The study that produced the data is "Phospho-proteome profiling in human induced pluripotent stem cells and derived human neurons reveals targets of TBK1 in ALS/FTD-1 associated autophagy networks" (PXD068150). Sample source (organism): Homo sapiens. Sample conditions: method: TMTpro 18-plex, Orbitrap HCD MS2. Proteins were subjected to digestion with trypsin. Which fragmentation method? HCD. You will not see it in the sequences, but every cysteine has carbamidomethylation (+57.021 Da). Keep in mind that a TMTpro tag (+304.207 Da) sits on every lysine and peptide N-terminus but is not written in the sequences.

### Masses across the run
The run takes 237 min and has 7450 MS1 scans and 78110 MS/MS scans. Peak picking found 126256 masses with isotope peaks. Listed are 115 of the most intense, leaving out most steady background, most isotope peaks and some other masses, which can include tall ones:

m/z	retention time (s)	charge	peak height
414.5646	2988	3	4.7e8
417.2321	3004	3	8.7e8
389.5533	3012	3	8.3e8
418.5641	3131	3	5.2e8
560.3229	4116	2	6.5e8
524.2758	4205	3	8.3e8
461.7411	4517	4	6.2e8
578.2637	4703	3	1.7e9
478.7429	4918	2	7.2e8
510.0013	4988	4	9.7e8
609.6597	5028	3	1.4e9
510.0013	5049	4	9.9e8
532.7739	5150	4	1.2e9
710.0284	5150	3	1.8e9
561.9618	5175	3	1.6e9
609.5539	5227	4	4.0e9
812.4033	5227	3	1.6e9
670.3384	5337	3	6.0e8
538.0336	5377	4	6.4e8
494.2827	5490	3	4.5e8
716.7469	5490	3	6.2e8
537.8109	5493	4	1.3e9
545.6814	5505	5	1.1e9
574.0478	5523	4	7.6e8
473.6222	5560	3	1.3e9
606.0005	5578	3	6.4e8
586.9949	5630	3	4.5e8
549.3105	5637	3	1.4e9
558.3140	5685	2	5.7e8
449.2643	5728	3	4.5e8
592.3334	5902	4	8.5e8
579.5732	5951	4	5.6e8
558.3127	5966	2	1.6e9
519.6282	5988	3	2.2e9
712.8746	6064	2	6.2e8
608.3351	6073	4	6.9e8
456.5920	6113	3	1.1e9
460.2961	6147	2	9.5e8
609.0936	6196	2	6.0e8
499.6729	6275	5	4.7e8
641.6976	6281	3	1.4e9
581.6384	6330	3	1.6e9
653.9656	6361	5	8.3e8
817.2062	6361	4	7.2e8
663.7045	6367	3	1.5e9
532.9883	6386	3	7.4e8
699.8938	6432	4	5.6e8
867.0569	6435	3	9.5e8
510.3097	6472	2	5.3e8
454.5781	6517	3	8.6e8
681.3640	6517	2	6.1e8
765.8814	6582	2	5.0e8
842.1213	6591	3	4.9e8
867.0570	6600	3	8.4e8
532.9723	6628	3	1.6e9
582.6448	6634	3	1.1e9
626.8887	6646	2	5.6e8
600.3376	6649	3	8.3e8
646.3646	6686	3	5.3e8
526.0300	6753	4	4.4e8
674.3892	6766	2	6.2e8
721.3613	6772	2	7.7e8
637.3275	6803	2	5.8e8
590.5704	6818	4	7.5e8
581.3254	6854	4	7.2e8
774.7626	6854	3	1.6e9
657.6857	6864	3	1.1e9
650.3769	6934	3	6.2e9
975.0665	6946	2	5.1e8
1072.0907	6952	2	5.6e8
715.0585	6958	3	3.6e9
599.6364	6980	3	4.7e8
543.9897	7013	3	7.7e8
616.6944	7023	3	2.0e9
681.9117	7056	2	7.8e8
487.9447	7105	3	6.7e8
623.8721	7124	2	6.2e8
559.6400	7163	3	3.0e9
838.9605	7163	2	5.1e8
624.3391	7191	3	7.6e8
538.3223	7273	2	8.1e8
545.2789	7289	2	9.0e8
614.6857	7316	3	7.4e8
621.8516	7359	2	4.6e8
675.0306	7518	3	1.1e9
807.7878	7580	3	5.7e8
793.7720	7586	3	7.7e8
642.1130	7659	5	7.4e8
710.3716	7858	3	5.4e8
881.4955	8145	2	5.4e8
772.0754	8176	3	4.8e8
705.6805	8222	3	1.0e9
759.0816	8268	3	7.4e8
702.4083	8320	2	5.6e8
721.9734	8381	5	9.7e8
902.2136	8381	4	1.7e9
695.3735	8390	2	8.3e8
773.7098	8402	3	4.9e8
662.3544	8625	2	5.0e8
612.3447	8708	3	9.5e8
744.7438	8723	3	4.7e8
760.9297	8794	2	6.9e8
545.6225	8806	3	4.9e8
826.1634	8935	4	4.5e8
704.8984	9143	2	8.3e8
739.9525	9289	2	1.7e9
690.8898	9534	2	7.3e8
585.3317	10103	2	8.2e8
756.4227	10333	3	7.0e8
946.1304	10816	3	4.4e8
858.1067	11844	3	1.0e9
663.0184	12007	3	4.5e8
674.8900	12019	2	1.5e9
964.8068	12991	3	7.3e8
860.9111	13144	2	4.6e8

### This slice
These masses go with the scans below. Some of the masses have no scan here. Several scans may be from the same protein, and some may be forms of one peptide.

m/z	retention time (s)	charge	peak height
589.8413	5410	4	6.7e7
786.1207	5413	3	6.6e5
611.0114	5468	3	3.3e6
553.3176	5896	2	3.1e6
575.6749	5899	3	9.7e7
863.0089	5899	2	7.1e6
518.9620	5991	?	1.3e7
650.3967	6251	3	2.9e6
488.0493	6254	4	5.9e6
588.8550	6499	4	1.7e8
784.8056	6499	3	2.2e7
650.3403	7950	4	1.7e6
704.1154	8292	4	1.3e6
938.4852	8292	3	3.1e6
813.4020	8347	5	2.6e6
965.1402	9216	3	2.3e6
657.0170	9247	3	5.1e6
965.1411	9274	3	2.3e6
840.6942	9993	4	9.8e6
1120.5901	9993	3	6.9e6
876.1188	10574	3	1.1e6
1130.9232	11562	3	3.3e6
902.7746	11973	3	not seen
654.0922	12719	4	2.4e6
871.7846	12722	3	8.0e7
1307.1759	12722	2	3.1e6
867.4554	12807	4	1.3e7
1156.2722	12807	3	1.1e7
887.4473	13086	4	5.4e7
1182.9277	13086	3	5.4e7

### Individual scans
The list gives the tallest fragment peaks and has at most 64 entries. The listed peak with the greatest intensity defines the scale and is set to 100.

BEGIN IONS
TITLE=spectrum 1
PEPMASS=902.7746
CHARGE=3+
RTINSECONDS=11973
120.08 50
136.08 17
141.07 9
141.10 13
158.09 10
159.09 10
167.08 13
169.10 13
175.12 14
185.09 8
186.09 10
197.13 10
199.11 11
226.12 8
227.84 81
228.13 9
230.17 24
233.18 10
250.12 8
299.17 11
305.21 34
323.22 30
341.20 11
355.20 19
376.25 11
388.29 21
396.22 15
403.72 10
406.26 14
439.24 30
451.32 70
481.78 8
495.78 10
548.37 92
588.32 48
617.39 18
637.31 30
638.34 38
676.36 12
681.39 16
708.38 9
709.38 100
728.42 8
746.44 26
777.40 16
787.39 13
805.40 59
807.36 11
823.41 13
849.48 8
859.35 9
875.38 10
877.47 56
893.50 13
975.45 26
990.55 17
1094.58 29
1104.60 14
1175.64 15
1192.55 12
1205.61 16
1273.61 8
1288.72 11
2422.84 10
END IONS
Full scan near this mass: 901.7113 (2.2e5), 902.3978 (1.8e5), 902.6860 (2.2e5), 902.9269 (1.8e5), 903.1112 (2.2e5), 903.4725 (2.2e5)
Peaks accounted for: y1 +K (451.32); y2 +P (548.37); y8 (1192.55); b1 +T (406.26); b4 +YS(ph)A (807.36); b6 +PA (975.45); b9 +INA (1273.61); y3-98 (617.39); y4-98 (746.44); y5-98 (893.50); y8-98 (1094.58); b3-98 (638.34); b4-98 (709.38); b6-98 (877.47); b7-98 (990.55); b8-98 (1104.60); b9-98 (1175.64); b10-98 (1288.72); AP-28 internal (141.10); NA-28 internal (158.09); AP internal (169.10); NA internal (186.09); IN internal (228.13); AIN internal (299.17); PAIN internal (396.22); imm F (120.08); imm Y (136.08); intact tag (305.21)
Ranking: {"TYS(ph)APAINAIQGGSFES(ph)PK": "99%"}

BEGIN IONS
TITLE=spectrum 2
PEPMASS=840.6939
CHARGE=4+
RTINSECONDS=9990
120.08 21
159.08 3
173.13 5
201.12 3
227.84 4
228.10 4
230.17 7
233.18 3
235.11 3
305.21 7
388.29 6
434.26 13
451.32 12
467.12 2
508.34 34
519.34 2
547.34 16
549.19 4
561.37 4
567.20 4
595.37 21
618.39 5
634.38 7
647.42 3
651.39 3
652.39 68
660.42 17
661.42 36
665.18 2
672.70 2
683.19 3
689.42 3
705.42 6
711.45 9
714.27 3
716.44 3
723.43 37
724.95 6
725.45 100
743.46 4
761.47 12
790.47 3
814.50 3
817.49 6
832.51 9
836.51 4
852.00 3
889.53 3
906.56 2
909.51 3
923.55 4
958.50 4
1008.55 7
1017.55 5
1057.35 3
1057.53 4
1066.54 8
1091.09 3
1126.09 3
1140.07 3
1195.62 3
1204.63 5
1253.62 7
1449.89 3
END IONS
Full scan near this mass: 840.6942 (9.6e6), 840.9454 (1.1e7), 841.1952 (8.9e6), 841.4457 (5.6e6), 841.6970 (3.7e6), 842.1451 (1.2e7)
Peaks accounted for: y1 +K (451.32); y2 +G (508.34); y3 +S (595.37); y4 +G (652.39); y5 +A (723.43); y6 +L (836.51); y7 +S (923.55); b1 +E (434.26); b2 +I (547.34); b3 +L (660.42); b4 +T (761.47); b5 +A (832.51); b6 +G (889.53); b7^2 +K (661.42); b8 +Q (1449.89); b8^2 (725.45); b10^2 +PS (817.49); b12^2 +S(ph)D (958.50); b14^2 +SE (1066.54); b15^2 +F (1140.07); y4-18 (634.38); y5-18 (705.42); b4-18 (743.46); b5-18 (814.50); b8-18^2 (716.44); b11-98^2 (852.00); b12-98^2 (909.51); b14-98^2 (1017.55); b14-18^2 (1057.53); b15-98^2 (1091.09); b18-18^2 (1253.62); a2 (519.34); SA internal (159.08); SL-28 internal (173.13); SL internal (201.12); FS internal (235.11); PSS(ph)D internal (467.12); KQ internal (561.37); GKQ internal (618.39); PSS(ph)DSE internal (683.19); AGKQ internal (689.42); imm F (120.08); intact tag (305.21)
Ranking: {"EILTAGKQPSS(ph)DSEFSASLAGSGK": "80%", "EILTAGKQPS(ph)SDSEFSASLAGSGK": "20%"}

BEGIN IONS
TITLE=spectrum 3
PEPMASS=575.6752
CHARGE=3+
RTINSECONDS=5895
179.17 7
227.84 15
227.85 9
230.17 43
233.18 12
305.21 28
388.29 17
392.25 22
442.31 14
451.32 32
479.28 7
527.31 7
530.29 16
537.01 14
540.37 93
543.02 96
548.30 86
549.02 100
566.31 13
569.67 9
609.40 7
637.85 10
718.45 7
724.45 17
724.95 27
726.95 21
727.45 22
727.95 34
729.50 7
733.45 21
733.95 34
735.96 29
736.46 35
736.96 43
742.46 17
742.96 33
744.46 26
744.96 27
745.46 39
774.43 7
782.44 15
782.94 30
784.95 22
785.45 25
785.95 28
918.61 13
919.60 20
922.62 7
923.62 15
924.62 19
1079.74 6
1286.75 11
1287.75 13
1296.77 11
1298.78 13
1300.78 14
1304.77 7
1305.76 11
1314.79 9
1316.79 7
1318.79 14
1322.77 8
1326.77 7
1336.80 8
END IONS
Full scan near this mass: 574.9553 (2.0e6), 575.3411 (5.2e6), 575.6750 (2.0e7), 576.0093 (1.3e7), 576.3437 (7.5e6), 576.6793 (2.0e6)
Peaks accounted for: y1 +K (451.32); y2^2 +K (442.31); y4 +PV (1079.74); y4^2 (540.37); b1 +S (392.25); b2 +S (479.28); b6^2 (637.85); b3-98 (548.30); prec-98^3 (543.02); prec-18^3 (569.67); intact tag (305.21)
Ranking: {"SSS(ph)PVKK": "98%"}

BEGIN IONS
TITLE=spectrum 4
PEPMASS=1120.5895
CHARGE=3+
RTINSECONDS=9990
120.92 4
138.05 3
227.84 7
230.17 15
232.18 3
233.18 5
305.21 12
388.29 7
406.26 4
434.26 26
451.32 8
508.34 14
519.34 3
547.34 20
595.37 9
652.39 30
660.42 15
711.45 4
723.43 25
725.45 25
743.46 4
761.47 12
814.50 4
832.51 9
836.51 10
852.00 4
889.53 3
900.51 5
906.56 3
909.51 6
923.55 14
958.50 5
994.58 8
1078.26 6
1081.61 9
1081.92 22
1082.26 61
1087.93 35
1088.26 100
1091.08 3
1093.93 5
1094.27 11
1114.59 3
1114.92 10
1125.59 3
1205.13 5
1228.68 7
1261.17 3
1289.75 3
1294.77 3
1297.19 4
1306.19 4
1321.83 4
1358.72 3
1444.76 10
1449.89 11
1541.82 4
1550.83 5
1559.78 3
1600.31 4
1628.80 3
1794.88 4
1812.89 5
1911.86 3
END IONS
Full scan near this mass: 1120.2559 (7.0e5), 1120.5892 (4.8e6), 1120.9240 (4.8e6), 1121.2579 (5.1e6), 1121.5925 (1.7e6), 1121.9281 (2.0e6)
Peaks accounted for: y1 +K (451.32); y2 +G (508.34); y3 +S (595.37); y4 +G (652.39); y5 +A (723.43); y6 +L (836.51); y7 +S (923.55); y8 +A (994.58); y9 +S (1081.61); y10 +F (1228.68); y12 +SE (1444.76); y13 +D (1559.78); b1 +E (434.26); b2 +I (547.34); b3 +L (660.42); b4 +T (761.47); b5 +A (832.51); b6 +G (889.53); b7 +K (1321.83); b8 +Q (1449.89); b8^2 (725.45); b12^2 (958.50); y14-18 (1628.80); y16-98 (1812.89); b4-18 (743.46); b5-18 (814.50); b11-98^2 (852.00); b12-98^2 (909.51); b15-98^2 (1091.08); a1 (406.26); a2 (519.34); prec-98^3 (1087.93); prec-18^3 (1114.59); prec-17^3 (1114.92); intact tag (305.21); prec-98^3 isotope (1088.26)
Ranking: {"EILTAGKQPS(ph)SDSEFSASLAGSGK": "50%", "EILTAGKQPSS(ph)DSEFSASLAGSGK": "50%"}

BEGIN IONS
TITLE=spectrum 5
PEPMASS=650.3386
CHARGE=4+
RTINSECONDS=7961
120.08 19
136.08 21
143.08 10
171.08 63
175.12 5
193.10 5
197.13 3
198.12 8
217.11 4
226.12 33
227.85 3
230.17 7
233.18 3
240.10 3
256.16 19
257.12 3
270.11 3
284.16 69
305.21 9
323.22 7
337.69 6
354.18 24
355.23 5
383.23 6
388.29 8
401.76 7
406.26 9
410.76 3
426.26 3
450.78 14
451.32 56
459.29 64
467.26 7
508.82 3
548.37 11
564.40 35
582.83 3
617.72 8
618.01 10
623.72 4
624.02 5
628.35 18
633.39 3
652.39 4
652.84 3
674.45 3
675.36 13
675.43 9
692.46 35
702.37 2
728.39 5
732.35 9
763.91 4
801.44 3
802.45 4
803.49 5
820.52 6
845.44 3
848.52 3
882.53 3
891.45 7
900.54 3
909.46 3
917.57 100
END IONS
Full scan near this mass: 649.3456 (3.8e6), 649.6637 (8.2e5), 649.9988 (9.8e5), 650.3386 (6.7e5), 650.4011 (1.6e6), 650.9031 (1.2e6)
Peaks accounted for: y1 +R (175.12); y6 (732.35); y7^2 +K (582.83); y9^2 +YQ (728.39); y10^2 +A (763.91); y11^2 +Y (845.44); b1 +T (406.26); b4 +PGD (675.36); b6 +FS (909.46); b6-18 (891.45); imm F (120.08); imm Y (136.08); intact tag (305.21)
Ranking: {"TPGDFSYAYQKPEETTR": "90%"}

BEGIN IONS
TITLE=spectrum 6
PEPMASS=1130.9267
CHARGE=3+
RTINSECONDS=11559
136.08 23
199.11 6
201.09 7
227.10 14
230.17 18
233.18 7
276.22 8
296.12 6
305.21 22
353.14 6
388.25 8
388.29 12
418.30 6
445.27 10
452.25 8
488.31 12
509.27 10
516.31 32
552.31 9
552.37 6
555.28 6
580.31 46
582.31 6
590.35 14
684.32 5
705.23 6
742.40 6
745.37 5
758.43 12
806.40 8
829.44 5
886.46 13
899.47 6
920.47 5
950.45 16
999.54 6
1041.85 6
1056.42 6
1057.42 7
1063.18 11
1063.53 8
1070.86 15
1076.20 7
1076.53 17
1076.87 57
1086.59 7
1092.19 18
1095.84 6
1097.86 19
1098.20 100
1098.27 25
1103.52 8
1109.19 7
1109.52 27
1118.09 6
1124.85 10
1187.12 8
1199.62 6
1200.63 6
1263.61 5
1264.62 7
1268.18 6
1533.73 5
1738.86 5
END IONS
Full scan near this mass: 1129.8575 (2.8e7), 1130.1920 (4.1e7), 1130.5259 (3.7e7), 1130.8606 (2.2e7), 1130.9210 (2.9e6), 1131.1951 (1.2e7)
Peaks accounted for: y2 +TK (552.37); y17^2 (1268.18); b1 +L (418.30); b3 +GD (590.35); b5-98 (758.43); prec-98^3 (1098.27); intact tag (305.21)
Ranking: {"LGDVS(ph)PTQIDVSQFGSFKEDTK": "60%"}

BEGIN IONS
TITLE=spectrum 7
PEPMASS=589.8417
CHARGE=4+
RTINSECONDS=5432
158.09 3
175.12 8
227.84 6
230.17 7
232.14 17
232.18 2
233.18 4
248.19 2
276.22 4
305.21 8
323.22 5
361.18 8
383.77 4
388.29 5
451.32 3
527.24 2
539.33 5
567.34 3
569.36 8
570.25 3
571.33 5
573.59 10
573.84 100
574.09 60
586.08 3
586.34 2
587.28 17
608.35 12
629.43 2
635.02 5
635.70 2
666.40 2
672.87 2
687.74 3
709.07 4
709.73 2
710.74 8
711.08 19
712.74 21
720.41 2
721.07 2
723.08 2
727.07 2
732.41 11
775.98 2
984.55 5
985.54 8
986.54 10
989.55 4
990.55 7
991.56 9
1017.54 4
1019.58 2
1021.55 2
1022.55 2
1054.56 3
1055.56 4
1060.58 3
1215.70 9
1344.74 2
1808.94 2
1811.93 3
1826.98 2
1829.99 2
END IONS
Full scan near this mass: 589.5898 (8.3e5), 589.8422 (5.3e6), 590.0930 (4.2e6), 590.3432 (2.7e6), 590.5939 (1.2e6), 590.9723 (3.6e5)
Peaks accounted for: y1 +R (175.12); y2 +G (232.14); y3 +E (361.18); y5 +PE (587.28); y6 +K (1019.58); y8 +PV (1215.70); y8^2 (608.35); y9 +E (1344.74); y9^2 (672.87); y11^3 +KQ (635.70); b4^2 (571.33); b10^3 (709.07); y1-17 (158.09); y5-17 (570.25); prec-64^4 (573.84); intact tag (305.21); prec-64^4 isotope (574.09)
Ranking: {"M(ox)KQEPVKPEEGR": "99%"}

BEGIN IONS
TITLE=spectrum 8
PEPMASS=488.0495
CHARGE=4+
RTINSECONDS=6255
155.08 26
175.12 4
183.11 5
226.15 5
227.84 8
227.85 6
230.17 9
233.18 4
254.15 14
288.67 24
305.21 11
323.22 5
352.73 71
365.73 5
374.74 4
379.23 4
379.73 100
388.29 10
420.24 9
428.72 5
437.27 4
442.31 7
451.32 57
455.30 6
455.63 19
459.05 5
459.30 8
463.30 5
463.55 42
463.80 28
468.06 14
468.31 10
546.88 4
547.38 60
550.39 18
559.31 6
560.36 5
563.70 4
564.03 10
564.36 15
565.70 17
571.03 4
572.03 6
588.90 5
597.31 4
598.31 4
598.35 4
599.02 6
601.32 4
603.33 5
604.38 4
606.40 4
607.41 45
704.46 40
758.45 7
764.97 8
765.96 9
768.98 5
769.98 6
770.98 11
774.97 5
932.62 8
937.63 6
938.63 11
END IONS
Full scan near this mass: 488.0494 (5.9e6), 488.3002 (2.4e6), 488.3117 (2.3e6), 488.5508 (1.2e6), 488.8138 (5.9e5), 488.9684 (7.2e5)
Peaks accounted for: y1 +K (451.32); y2^2 +K (442.31); y4^2 +PI (547.38); b1 +D (420.24); b2^2 +R (288.67); b4^2 +VT(ph) (428.72); y5-98^2 (588.90); b2-17 (559.31); b4-98 (758.45); b4-98^2 (379.73); prec-98^4 (463.55); intact tag (305.21); prec-98^4 isotope (463.80)
Ranking: {"DRVT(ph)PIKK": "99%"}

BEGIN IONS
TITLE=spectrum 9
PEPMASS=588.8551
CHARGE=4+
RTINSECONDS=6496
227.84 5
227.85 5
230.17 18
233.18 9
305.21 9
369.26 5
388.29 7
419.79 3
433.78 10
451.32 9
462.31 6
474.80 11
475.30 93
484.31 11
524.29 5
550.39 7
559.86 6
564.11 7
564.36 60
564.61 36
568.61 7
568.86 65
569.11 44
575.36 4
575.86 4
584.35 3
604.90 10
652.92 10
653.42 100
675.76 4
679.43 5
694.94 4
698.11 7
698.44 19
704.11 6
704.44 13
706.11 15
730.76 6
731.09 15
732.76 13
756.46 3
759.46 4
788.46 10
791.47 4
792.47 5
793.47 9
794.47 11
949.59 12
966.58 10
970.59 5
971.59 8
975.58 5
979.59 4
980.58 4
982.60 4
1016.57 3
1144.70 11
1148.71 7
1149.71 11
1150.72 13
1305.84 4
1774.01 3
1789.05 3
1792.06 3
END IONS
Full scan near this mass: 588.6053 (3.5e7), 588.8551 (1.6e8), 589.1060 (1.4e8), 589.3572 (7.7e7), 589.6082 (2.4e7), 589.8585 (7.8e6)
Peaks accounted for: y1 +K (451.32); y2 +V (550.39); y3 +E (679.43); y5^2 +PK (604.90); y6 +P (1305.84); y6^2 (653.42); b1^2 +K (369.26); b2^2 +E (433.78); b3^2 +T(ph) (524.29); y7-98^2 (694.94); y8-98^2 (759.46); b3-98 (949.59); b3-98^2 (475.30); prec-98^4 (564.36); prec-18^4 (584.35); PPKE internal (756.46); intact tag (305.21); prec-98^4 isotope (564.61)
Ranking: {"KET(ph)PPKEVK": "99%"}

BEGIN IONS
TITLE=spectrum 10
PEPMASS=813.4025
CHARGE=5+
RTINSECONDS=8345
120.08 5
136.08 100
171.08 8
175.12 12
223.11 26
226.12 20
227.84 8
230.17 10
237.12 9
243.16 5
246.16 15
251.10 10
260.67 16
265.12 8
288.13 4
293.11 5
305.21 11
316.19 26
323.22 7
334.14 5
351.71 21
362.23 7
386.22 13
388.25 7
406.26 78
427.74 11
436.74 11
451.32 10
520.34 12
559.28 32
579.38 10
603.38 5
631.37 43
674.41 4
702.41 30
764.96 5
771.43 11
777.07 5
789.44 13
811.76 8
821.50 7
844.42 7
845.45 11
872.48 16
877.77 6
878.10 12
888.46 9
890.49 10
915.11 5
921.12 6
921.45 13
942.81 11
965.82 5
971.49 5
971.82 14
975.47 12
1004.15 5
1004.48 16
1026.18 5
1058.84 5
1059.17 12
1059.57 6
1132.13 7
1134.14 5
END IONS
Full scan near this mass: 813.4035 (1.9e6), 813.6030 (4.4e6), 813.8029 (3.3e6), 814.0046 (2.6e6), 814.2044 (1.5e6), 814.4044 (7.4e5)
Peaks accounted for: y1 +R (175.12); y2 +A (246.16); y5 +PSE (559.28); y17^3 (877.77); y20^3 +SYE (1004.15); b1 +T (406.26); b3 +PQ (631.37); b4 +A (702.41); b5 +S (789.44); b6 +T (890.49); y4-17^2 (223.11); b5-18 (771.43); b6-18 (872.48); a3 (603.38); a4 (674.41); PQ internal (226.12); TY-28 internal (237.12); YS internal (251.10); TY internal (265.12); YE internal (293.11); imm Y (136.08); intact tag (305.21); y17^3 isotope (878.10)
Ranking: {"TPQASTYSYETSDLCYTAEKKS(ph)PSEAR": "30%", "TPQASTYS(ph)YETSDLCYTAEKKSPSEAR": "20%", "TPQASTYSYETS(ph)DLCYTAEKKSPSEAR": "15%", "TPQASTYSYET(ph)SDLCYTAEKKSPSEAR": "5%"}

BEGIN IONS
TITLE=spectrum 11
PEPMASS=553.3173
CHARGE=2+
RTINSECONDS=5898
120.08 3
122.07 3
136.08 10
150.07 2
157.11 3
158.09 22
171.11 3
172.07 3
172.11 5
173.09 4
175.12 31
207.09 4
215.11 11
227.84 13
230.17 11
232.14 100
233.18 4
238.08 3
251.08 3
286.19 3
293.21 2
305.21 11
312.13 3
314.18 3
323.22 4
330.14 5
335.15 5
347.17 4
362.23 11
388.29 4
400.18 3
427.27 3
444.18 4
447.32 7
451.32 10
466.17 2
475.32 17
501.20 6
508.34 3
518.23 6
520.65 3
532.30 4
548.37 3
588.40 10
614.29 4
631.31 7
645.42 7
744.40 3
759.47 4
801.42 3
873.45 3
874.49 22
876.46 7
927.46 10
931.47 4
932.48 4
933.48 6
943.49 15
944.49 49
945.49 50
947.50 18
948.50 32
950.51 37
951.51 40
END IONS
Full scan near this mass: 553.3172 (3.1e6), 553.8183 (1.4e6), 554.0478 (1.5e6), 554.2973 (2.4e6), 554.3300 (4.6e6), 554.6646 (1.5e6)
Peaks accounted for: y1 +R (175.12); y2 +G (232.14); y3 +D (347.17); y5 +GN (518.23); y6 +I (631.31); y7 +I (744.40); b1 +G (362.23); b2 +I (475.32); b3 +I (588.40); b4 +G (645.42); b5 +N (759.47); b6 +D (874.49); y1-18 (157.11); y1-17 (158.09); y2-17 (215.11); y3-17 (330.14); y4-17 (444.18); y5-17 (501.20); y6-17 (614.29); a2 (447.32); IG internal (171.11); GN internal (172.07); IGND internal (400.18); intact tag (305.21)
Ranking: {"GIIGNDGR": "99%"}

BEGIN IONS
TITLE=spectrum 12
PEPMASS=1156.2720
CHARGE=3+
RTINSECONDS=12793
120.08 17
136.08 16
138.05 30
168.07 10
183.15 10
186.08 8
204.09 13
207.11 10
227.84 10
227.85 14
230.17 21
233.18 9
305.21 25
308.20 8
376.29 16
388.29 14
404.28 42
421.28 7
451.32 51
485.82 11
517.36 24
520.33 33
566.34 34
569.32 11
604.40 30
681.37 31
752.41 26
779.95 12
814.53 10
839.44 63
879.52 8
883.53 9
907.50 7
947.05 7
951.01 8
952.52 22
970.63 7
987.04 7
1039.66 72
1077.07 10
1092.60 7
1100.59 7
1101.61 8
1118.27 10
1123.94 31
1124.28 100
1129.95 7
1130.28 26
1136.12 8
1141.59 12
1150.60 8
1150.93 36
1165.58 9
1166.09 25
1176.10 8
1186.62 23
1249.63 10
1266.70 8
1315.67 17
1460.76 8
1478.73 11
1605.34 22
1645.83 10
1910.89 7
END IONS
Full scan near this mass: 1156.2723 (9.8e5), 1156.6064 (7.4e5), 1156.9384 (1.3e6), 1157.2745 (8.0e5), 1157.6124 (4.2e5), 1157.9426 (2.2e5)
Peaks accounted for: y1 +K (451.32); y2 +D (566.34); y3 +D (681.37); y4 +A (752.41); y5 +S (839.44); y6 +L (952.52); y8 +SF (1186.62); y9 +E (1315.67); y10 +Y (1478.73); y19^2 (1165.58); b1 +V (404.28); b2 +L (517.36); b3 +S (604.40); b5 +PL (814.53); b6 +R (970.63); b6^2 (485.82); b7^2 +S(ph) (569.32); b7-98 (1039.66); b7-98^2 (520.33); b15-17^2 (951.01); b19-17^2 (1176.10); b20-17^2 (1249.63); a1 (376.29); prec-17^3 (1150.60); PPL internal (308.20); PPLI internal (421.28); imm F (120.08); imm Y (136.08); intact tag (305.21); y19^2 isotope (1166.09)
Ranking: {"VLSPLRS(ph)PPLIGSESAYESFLSADDK": "99%"}

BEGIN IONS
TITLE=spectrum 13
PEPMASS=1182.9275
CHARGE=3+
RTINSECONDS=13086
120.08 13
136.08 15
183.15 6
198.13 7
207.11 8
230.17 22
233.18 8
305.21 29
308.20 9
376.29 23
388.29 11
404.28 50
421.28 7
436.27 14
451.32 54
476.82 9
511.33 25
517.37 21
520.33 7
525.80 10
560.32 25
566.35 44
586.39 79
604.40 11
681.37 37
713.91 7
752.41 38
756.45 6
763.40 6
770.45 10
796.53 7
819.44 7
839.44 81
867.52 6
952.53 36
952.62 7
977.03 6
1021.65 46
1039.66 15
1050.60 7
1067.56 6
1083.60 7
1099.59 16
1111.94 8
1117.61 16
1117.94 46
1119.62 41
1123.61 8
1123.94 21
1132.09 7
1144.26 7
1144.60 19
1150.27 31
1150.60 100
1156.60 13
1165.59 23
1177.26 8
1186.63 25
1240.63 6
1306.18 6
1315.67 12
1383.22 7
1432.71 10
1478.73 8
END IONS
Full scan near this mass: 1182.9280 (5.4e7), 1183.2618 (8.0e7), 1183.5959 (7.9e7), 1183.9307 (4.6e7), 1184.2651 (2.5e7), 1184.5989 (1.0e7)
Compared with scan 12, the neutral mass is about 79.97 Da heavier. Recurring here: that scan's y3, y4, y5, y6, y8, y9, y10 and y19^2. Moved by the same mass, divided by the ion's charge: that scan's b6 to 1050.60, b6^2 to 525.80.
Peaks accounted for: y1 +K (451.32); y2 +D (566.35); y3 +D (681.37); y4 +A (752.41); y5 +S (839.44); y6 +L (952.53); y7 +F (1099.59); y8 +S (1186.63); y9 +E (1315.67); y10 +Y (1478.73); y19^2 (1165.59); b1 +V (404.28); b2 +L (517.37); b6 (1050.60); b6^2 (525.80); b11^2 (819.44); y23-98^2 (1383.22); b3-98 (586.39); b5-98 (796.53); b6-98 (952.62); b6-98^2 (476.82); b7-98 (1119.62); b7-98^2 (560.32); b10-98^2 (713.91); b11-98^2 (770.45); b17-98^2 (1067.56); b18-98^2 (1132.09); a1 (376.29); prec-98^3 (1150.27); prec-17^3 (1177.26); PPL internal (308.20); PPLI internal (421.28); imm F (120.08); imm Y (136.08); intact tag (305.21); prec-98^3 isotope (1150.60)
Ranking: {"VLS(ph)PLRS(ph)PPLIGSESAYESFLSADDK": "99%"}

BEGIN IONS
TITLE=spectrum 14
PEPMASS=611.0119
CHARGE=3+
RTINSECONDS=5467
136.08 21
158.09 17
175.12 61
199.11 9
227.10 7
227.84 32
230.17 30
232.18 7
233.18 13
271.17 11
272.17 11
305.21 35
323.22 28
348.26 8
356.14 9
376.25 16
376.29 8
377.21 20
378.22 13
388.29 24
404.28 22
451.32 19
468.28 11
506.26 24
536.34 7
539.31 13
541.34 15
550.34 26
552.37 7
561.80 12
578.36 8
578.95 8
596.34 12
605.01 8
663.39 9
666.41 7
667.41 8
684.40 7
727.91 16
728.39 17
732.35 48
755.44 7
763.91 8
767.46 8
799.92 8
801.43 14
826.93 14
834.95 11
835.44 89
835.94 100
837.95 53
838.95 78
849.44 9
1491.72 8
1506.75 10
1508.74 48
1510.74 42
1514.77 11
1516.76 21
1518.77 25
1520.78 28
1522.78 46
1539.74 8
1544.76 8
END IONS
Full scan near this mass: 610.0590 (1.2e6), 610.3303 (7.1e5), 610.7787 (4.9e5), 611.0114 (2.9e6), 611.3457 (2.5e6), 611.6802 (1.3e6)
Compared with scan 5, the neutral mass is about 767.31 Da lighter. The peaks in common include that scan's y1, y6 and y9^2.
Peaks accounted for: y1 +R (175.12); y3 +TT (377.21); y4 +E (506.26); y6 +PE (732.35); y9^2 +YQK (728.39); b1 +A (376.25); b2 +Y (539.31); b4^2 +QK (550.34); b6^2 +PE (663.39); b7^2 +E (727.91); y1-17 (158.09); b4-18^2 (541.34); a1 (348.26); prec-18^3 (605.01); PEE internal (356.14); imm Y (136.08); intact tag (305.21)
Ranking: {"AYQKPEETTR": "99%"}

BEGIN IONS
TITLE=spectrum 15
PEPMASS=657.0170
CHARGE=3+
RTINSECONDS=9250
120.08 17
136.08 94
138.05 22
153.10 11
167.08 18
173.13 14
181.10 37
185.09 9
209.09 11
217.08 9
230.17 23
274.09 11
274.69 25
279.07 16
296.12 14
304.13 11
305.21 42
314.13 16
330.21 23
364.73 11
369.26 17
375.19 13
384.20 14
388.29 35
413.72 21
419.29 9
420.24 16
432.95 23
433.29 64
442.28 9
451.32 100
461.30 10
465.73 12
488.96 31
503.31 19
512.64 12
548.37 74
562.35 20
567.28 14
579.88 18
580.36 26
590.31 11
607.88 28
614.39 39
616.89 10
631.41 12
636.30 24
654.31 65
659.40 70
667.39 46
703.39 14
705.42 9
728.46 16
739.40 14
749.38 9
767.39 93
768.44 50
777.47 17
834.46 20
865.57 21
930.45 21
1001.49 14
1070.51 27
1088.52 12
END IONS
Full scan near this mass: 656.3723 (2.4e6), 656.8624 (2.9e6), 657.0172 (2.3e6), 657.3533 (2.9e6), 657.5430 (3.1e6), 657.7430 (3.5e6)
Peaks accounted for: y1 +K (451.32); y2 +E (580.36); y3 +S (667.39); y4 +T (768.44); b1 +D (420.24); b2 +M(ox) (567.28); b3 +S (654.31); b4 +L (767.39); b5 +Y (930.45); b6 +A (1001.49); b7 +S (1088.52); y2-18 (562.35); b3-64 (590.31); b3-18 (636.30); b4-64 (703.39); b4-18 (749.38); b7-18 (1070.51); a4 (739.40); imm Y (136.08); intact tag (305.21)
Ranking: {"DM(ox)SLYASLTSEK": "99%"}

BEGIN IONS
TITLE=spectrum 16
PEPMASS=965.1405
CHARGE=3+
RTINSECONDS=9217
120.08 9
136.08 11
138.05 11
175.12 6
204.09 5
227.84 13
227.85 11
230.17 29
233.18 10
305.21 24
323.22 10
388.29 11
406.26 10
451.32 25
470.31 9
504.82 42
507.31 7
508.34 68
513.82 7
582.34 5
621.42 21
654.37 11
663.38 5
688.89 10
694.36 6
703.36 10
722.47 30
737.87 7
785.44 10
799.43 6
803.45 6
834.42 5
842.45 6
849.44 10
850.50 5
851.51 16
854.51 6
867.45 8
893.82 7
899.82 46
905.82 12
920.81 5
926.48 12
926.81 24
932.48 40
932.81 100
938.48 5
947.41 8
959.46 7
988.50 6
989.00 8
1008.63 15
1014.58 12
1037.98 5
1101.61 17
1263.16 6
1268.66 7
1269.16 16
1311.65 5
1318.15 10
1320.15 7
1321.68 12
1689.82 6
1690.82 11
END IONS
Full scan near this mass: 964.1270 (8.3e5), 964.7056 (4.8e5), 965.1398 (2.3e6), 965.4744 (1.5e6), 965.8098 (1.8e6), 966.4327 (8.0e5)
Peaks accounted for: y1 +K (451.32); y2 +G (508.34); y3 +I (621.42); y4 +T (722.47); y5 +E (851.51); y6 +Y (1014.58); y7 +S (1101.61); y9 +GY (1321.68); b1 +T (406.26); b2 +T (507.31); b3^2 +K (470.31); b7^2 (703.36); y13-98 (1689.82); b4-98 (1008.63); b4-98^2 (504.82); b7-98^2 (654.37); b7-18^2 (694.36); b8-98^2 (737.87); prec-98^3 (932.48); prec-17^3 (959.46); imm Y (136.08); intact tag (305.21); prec-98^3 isotope (932.81); y13-98 isotope (1690.82)
Ranking: {"TTKS(ph)PSDS(ph)GYSYETIGK": "85%", "TTKS(ph)PS(ph)DSGYSYETIGK": "15%"}

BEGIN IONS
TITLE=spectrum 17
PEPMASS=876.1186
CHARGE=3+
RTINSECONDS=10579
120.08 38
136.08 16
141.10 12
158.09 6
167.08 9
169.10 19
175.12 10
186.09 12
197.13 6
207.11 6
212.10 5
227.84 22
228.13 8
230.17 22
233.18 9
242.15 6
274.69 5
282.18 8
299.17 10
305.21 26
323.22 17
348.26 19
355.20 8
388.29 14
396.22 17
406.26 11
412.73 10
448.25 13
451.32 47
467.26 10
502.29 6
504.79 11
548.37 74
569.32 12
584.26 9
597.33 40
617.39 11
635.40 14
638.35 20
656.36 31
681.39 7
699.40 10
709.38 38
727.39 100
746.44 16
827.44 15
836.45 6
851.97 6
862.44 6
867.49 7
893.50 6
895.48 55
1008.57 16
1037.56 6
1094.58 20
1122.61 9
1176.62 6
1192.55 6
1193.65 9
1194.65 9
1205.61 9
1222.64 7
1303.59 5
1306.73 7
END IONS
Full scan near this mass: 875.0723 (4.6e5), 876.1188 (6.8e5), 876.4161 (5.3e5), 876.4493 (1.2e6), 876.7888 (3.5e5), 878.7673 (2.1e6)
Relative to scan 1, the neutral mass is about 79.97 Da lighter. The peaks in common include that scan's b1, y1, y2 and y8. Shifted by that mass: scan 1's b4 to 727.39, b6 to 895.48, b9 to 1193.65.
Peaks accounted for: y1 +K (451.32); y2 +P (548.37); y2^2 (274.69); y8 (1192.55); b1 +T (406.26); b2 +Y (569.32); b3 +S (656.36); b4 +A (727.39); b6 +PA (895.48); b7 +I (1008.57); b8 +N (1122.61); b9 +A (1193.65); b10 +I (1306.73); y3-98 (617.39); y4-98 (746.44); y5-98 (893.50); y7-98 (1037.56); y8-98 (1094.58); y9-98 (1222.64); y9-17 (1303.59); b3-18 (638.35); b4-18 (709.38); b9-17 (1176.62); a4 (699.40); a6 (867.49); AP-28 internal (141.10); NA-28 internal (158.09); AP internal (169.10); NA internal (186.09); IN internal (228.13); IQ internal (242.15); PAI internal (282.18); AIN internal (299.17); PAIN internal (396.22); PAINA internal (467.26); imm F (120.08); imm Y (136.08); intact tag (305.21); b9 isotope (1194.65)
Ranking: {"TYSAPAINAIQGGSFES(ph)PK": "60%", "TYSAPAINAIQGGS(ph)FESPK": "35%"}

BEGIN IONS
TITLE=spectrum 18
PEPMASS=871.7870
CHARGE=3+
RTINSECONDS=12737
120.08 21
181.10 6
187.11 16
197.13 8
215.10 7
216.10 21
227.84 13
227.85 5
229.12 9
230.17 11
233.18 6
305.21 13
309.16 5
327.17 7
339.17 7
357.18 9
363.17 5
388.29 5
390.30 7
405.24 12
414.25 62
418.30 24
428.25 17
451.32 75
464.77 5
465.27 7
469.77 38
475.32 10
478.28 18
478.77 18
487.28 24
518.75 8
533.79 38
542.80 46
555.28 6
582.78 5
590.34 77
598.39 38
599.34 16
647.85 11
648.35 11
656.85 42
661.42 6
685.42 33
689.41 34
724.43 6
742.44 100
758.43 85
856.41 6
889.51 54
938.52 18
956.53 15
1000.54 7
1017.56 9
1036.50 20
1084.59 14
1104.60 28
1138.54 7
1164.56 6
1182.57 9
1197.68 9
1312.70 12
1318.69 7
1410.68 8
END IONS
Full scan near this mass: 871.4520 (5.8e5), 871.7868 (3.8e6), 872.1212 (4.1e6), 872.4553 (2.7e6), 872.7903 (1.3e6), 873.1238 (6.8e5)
Peaks accounted for: y1 +K (451.32); y2 +F (598.39); y3 +S (685.42); y4 +G (742.44); y5 +F (889.51); y6 +Q (1017.56); y7 +S (1104.60); y9 +DV (1318.69); b1 +L (418.30); b2 +G (475.32); b3 +D (590.34); b4 +V (689.41); b5 +S(ph) (856.41); b8 +PTQ (1182.57); b10 +ID (1410.68); y4-18 (724.43); y6-17 (1000.54); b5-98 (758.43); b7-98 (956.53); b7-18 (1036.50); b8-98 (1084.59); b8-18 (1164.56); b9-98 (1197.68); b10-98 (1312.70); a1 (390.30); a4 (661.42); VS internal (187.11); DV internal (215.10); SQ internal (216.10); ID internal (229.12); PTQ-18 internal (309.16); PTQ internal (327.17); QID internal (357.18); SQF internal (363.17); PTQID internal (555.28); imm F (120.08); intact tag (305.21)
Ranking: {"LGDVS(ph)PTQIDVSQFGSFK": "99%"}

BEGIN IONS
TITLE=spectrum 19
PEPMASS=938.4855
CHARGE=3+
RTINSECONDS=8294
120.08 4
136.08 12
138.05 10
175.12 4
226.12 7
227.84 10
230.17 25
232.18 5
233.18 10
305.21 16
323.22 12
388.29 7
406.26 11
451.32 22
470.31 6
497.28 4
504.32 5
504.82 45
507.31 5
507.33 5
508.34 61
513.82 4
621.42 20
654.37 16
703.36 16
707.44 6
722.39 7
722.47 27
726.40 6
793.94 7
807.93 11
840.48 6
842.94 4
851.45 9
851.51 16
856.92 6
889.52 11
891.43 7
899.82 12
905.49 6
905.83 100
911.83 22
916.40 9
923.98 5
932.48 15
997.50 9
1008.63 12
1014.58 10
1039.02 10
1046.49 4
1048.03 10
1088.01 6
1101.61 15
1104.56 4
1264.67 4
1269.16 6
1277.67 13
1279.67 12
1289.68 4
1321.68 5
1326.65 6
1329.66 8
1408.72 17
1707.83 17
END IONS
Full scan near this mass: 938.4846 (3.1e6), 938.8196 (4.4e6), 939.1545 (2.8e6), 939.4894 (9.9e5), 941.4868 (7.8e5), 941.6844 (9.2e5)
Against scan 16, this peptide measures about 79.96 Da lighter. Shared peaks include that scan's b7^2, y1, y2, y3, y4, y5, y6 and y7.
Peaks accounted for: y1 +K (451.32); y2 +G (508.34); y3 +I (621.42); y4 +T (722.47); y5 +E (851.51); y6 +Y (1014.58); y7 +S (1101.61); y8 +Y (1264.67); y10 +SG (1408.72); y13 +PSD (1707.83); b1 +T (406.26); b2 +T (507.31); b3^2 +K (470.31); b7^2 (703.36); b10^2 +SGY (856.92); b13^2 +SYE (1046.49); b4-98 (1008.63); b4-98^2 (504.82); b7-98^2 (654.37); b9-98^2 (726.40); b10-98^2 (807.93); b11-98^2 (851.45); b11-18^2 (891.43); b13-98^2 (997.50); b14-98^2 (1048.03); b14-18^2 (1088.01); b15-98^2 (1104.56); prec-98^3 (905.83); prec-18^3 (932.48); imm Y (136.08); intact tag (305.21)
Ranking: {"TTKS(ph)PSDSGYSYETIGK": "98%"}

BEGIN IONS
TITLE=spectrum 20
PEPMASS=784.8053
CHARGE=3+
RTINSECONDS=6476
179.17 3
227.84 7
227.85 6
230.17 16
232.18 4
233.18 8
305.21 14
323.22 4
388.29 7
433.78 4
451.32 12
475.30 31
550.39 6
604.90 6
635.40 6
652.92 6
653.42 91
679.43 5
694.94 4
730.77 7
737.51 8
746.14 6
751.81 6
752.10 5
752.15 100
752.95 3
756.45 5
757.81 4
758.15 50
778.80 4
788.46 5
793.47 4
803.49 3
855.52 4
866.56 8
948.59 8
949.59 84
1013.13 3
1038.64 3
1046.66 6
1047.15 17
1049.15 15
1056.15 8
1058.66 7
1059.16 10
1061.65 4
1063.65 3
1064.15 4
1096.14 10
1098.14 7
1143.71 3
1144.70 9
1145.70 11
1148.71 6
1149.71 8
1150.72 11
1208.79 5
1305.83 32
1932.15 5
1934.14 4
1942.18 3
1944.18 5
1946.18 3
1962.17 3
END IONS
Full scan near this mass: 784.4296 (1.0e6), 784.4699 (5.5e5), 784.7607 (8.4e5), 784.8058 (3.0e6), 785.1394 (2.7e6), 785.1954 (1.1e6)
Same neutral mass as scan 9, in a different charge state and at about the same time. The peaks in common include scan 9's b2^2, y1, y2, y3, y5^2, y6 and y6^2.
Peaks accounted for: y1 +K (451.32); y2 +V (550.39); y3 +E (679.43); y5 +PK (1208.79); y5^2 (604.90); y6 +P (1305.83); y6^2 (653.42); b1 +K (737.51); b2 +E (866.56); b2^2 (433.78); y7-98^2 (694.94); b3-98 (949.59); b3-98^2 (475.30); b5-98 (1143.71); prec-98^3 (752.15); prec-18^3 (778.80); PPKE internal (756.45); PPKEV internal (855.52); intact tag (305.21)
Ranking: {"KET(ph)PPKEVK": "99%"}

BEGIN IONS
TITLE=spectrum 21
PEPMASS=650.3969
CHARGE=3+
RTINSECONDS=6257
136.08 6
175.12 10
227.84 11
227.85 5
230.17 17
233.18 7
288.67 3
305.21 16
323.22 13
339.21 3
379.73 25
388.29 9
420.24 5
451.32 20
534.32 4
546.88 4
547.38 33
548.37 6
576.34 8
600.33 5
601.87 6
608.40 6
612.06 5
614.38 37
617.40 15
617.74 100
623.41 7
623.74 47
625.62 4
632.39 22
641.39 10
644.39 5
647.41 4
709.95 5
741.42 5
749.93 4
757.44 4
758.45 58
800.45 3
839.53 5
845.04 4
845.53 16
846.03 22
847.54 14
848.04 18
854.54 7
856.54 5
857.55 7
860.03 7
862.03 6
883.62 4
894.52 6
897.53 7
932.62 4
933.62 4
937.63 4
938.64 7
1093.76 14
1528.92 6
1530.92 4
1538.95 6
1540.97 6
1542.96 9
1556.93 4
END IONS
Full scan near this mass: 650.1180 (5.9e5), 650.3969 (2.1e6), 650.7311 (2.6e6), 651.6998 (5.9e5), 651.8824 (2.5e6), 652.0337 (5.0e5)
The same neutral mass as scan 8, in a different charge state and at about the same time. Recurring here: that scan's b1, b2^2, y1 and y4^2.
Peaks accounted for: y1 +K (451.32); y2 +K (883.62); y4 +PI (1093.76); y4^2 (547.38); b1 +D (420.24); b2 +R (576.34); b2^2 (288.67); b7^2 (749.93); b4-98 (758.45); b4-98^2 (379.73); b7-17^2 (741.42); a3 (647.41); prec-98^3 (617.74); prec-18^3 (644.39); intact tag (305.21)
Ranking: {"DRVT(ph)PIKK": "99%"}

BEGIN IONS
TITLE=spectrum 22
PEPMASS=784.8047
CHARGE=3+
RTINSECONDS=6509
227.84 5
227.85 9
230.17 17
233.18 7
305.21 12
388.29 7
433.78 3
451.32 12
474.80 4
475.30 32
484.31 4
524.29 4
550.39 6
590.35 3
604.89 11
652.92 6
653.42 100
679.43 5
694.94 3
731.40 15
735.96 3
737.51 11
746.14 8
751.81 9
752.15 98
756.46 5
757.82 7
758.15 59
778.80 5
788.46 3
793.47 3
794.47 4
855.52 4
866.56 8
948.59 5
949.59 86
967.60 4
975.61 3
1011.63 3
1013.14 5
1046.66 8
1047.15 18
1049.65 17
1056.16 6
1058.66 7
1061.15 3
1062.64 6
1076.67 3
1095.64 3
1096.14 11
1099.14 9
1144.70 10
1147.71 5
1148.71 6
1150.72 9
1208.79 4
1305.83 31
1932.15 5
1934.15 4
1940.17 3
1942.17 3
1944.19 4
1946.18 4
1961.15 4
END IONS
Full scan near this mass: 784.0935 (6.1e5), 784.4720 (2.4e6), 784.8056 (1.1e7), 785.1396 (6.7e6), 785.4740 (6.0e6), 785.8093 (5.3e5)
Same neutral mass as scan 9, at another charge and at about the same time. Recurring here: scan 9's b2^2, b3^2, y1, y2, y3, y5^2, y6 and y6^2.
Peaks accounted for: y1 +K (451.32); y2 +V (550.39); y3 +E (679.43); y5 +PK (1208.79); y5^2 (604.89); y6 +P (1305.83); y6^2 (653.42); b1 +K (737.51); b2 +E (866.56); b2^2 (433.78); b3^2 +T(ph) (524.29); y7-98^2 (694.94); b3-98 (949.59); b3-98^2 (475.30); prec-98^3 (752.15); prec-18^3 (778.80); PPKE internal (756.46); PPKEV internal (855.52); intact tag (305.21)
Ranking: {"KET(ph)PPKEVK": "99%"}

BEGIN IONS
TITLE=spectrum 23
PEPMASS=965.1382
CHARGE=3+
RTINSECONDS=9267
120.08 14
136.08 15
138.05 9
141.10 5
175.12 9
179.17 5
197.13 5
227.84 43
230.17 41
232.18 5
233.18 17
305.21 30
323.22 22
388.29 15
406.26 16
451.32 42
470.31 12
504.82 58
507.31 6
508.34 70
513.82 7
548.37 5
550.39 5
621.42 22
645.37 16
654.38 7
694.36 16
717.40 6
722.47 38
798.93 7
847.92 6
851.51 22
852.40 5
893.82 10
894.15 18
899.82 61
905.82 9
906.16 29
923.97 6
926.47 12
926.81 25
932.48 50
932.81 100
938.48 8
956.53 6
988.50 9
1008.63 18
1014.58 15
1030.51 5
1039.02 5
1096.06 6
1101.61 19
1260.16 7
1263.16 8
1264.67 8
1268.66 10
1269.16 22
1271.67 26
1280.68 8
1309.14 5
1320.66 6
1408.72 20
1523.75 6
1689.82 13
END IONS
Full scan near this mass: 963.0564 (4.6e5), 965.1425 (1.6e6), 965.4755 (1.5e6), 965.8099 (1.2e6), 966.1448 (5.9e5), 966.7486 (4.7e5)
The same precursor as scan 16. A modification may sit on another residue here, which would move the fragments between the two sites. The peaks in common include scan 16's b3^2, y1, y2, y3, y4, y5, y6 and y7.
Peaks accounted for: y1 +K (451.32); y2 +G (508.34); y3 +I (621.42); y4 +T (722.47); y5 +E (851.51); y6 +Y (1014.58); y7 +S (1101.61); y8 +Y (1264.67); y10 +SG (1408.72); y11 +D (1523.75); b1 +T (406.26); b2 +T (507.31); b3^2 +K (470.31); y13-98 (1689.82); b4-98 (1008.63); b4-98^2 (504.82); b7-98^2 (694.36); b10-98^2 (847.92); prec-98^3 (932.48); imm Y (136.08); intact tag (305.21); prec-98^3 isotope (932.81)
Ranking: {"TTKS(ph)PS(ph)DSGYSYETIGK": "95%"}

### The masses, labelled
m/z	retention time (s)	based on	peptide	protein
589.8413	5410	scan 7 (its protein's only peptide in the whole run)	M(ox)KQEPVKPEEGR	RHOA (rests on one peptide)
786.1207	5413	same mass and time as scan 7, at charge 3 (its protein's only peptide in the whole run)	M(ox)KQEPVKPEEGR	RHOA (rests on one peptide)
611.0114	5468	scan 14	AYQKPEETTR	MAP1B
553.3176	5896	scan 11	GIIGNDGR	CLUH
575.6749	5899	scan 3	SSS(ph)PVKK	MAP1B (or a close relative)
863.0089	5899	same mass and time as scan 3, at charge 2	SSS(ph)PVKK	MAP1B (or a close relative)
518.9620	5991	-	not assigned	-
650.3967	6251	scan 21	DRVT(ph)PIKK	WNK3
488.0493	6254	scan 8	DRVT(ph)PIKK	WNK3
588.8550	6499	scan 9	KET(ph)PPKEVK	MAP1B
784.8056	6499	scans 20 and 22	KET(ph)PPKEVK	MAP1B
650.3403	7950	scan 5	TPGDFSYAYQKPEETTR	MAP1B
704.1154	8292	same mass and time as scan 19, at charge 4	TTKS(ph)PSDSGYSYETIGK	MAP1B
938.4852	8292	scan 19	TTKS(ph)PSDSGYSYETIGK	MAP1B
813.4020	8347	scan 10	TPQASTYSYETSDLCYTAEKKS(ph)PSEAR (only a guess)	MAP1B, if the peptide is right
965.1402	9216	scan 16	TTKS(ph)PSDS(ph)GYSYETIGK (site uncertain)	MAP1B
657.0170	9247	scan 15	DM(ox)SLYASLTSEK	MAP1B
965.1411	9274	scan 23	TTKS(ph)PS(ph)DSGYSYETIGK	MAP1B
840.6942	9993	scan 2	EILTAGKQPSS(ph)DSEFSASLAGSGK (site uncertain)	WNK3
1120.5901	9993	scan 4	EILTAGKQPS(ph)SDSEFSASLAGSGK (site uncertain)	WNK3
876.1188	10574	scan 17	TYSAPAINAIQGGSFES(ph)PK (site uncertain)	OSBPL3
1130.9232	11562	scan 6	LGDVS(ph)PTQIDVSQFGSFKEDTK (uncertain)	MAP1B, if the peptide is right
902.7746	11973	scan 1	TYS(ph)APAINAIQGGSFES(ph)PK	OSBPL3
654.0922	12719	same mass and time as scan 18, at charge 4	LGDVS(ph)PTQIDVSQFGSFK	MAP1B
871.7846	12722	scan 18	LGDVS(ph)PTQIDVSQFGSFK	MAP1B
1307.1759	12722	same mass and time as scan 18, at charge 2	LGDVS(ph)PTQIDVSQFGSFK	MAP1B
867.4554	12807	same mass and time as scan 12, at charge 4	VLSPLRS(ph)PPLIGSESAYESFLSADDK	MAP1B
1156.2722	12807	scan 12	VLSPLRS(ph)PPLIGSESAYESFLSADDK	MAP1B
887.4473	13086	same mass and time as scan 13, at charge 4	VLS(ph)PLRS(ph)PPLIGSESAYESFLSADDK	MAP1B
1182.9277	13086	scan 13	VLS(ph)PLRS(ph)PPLIGSESAYESFLSADDK	MAP1B

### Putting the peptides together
- Scans 2, 4, 8 and 21: 2 peptides of Serine/threonine-protein kinase WNK3 (WNK3, Q9BYP7). These scans cover residues 486-493 and 1461-1484 of its 1800 residues.
- Scans 3, 5, 9, 12, 13, 14, 15, 16, 18, 19, 20, 22 and 23: 8 peptides of Microtubule-associated protein 1B (MAP1B, P46821). These scans cover residues 702-710, 1394-1419, 1497-1514, 1758-1769, 1864-1880, 1912-1928 and 2254-2260 of its 2468 residues. 1 of the peptides could also come from a close relative. Scans 6 and 10 may belong here too.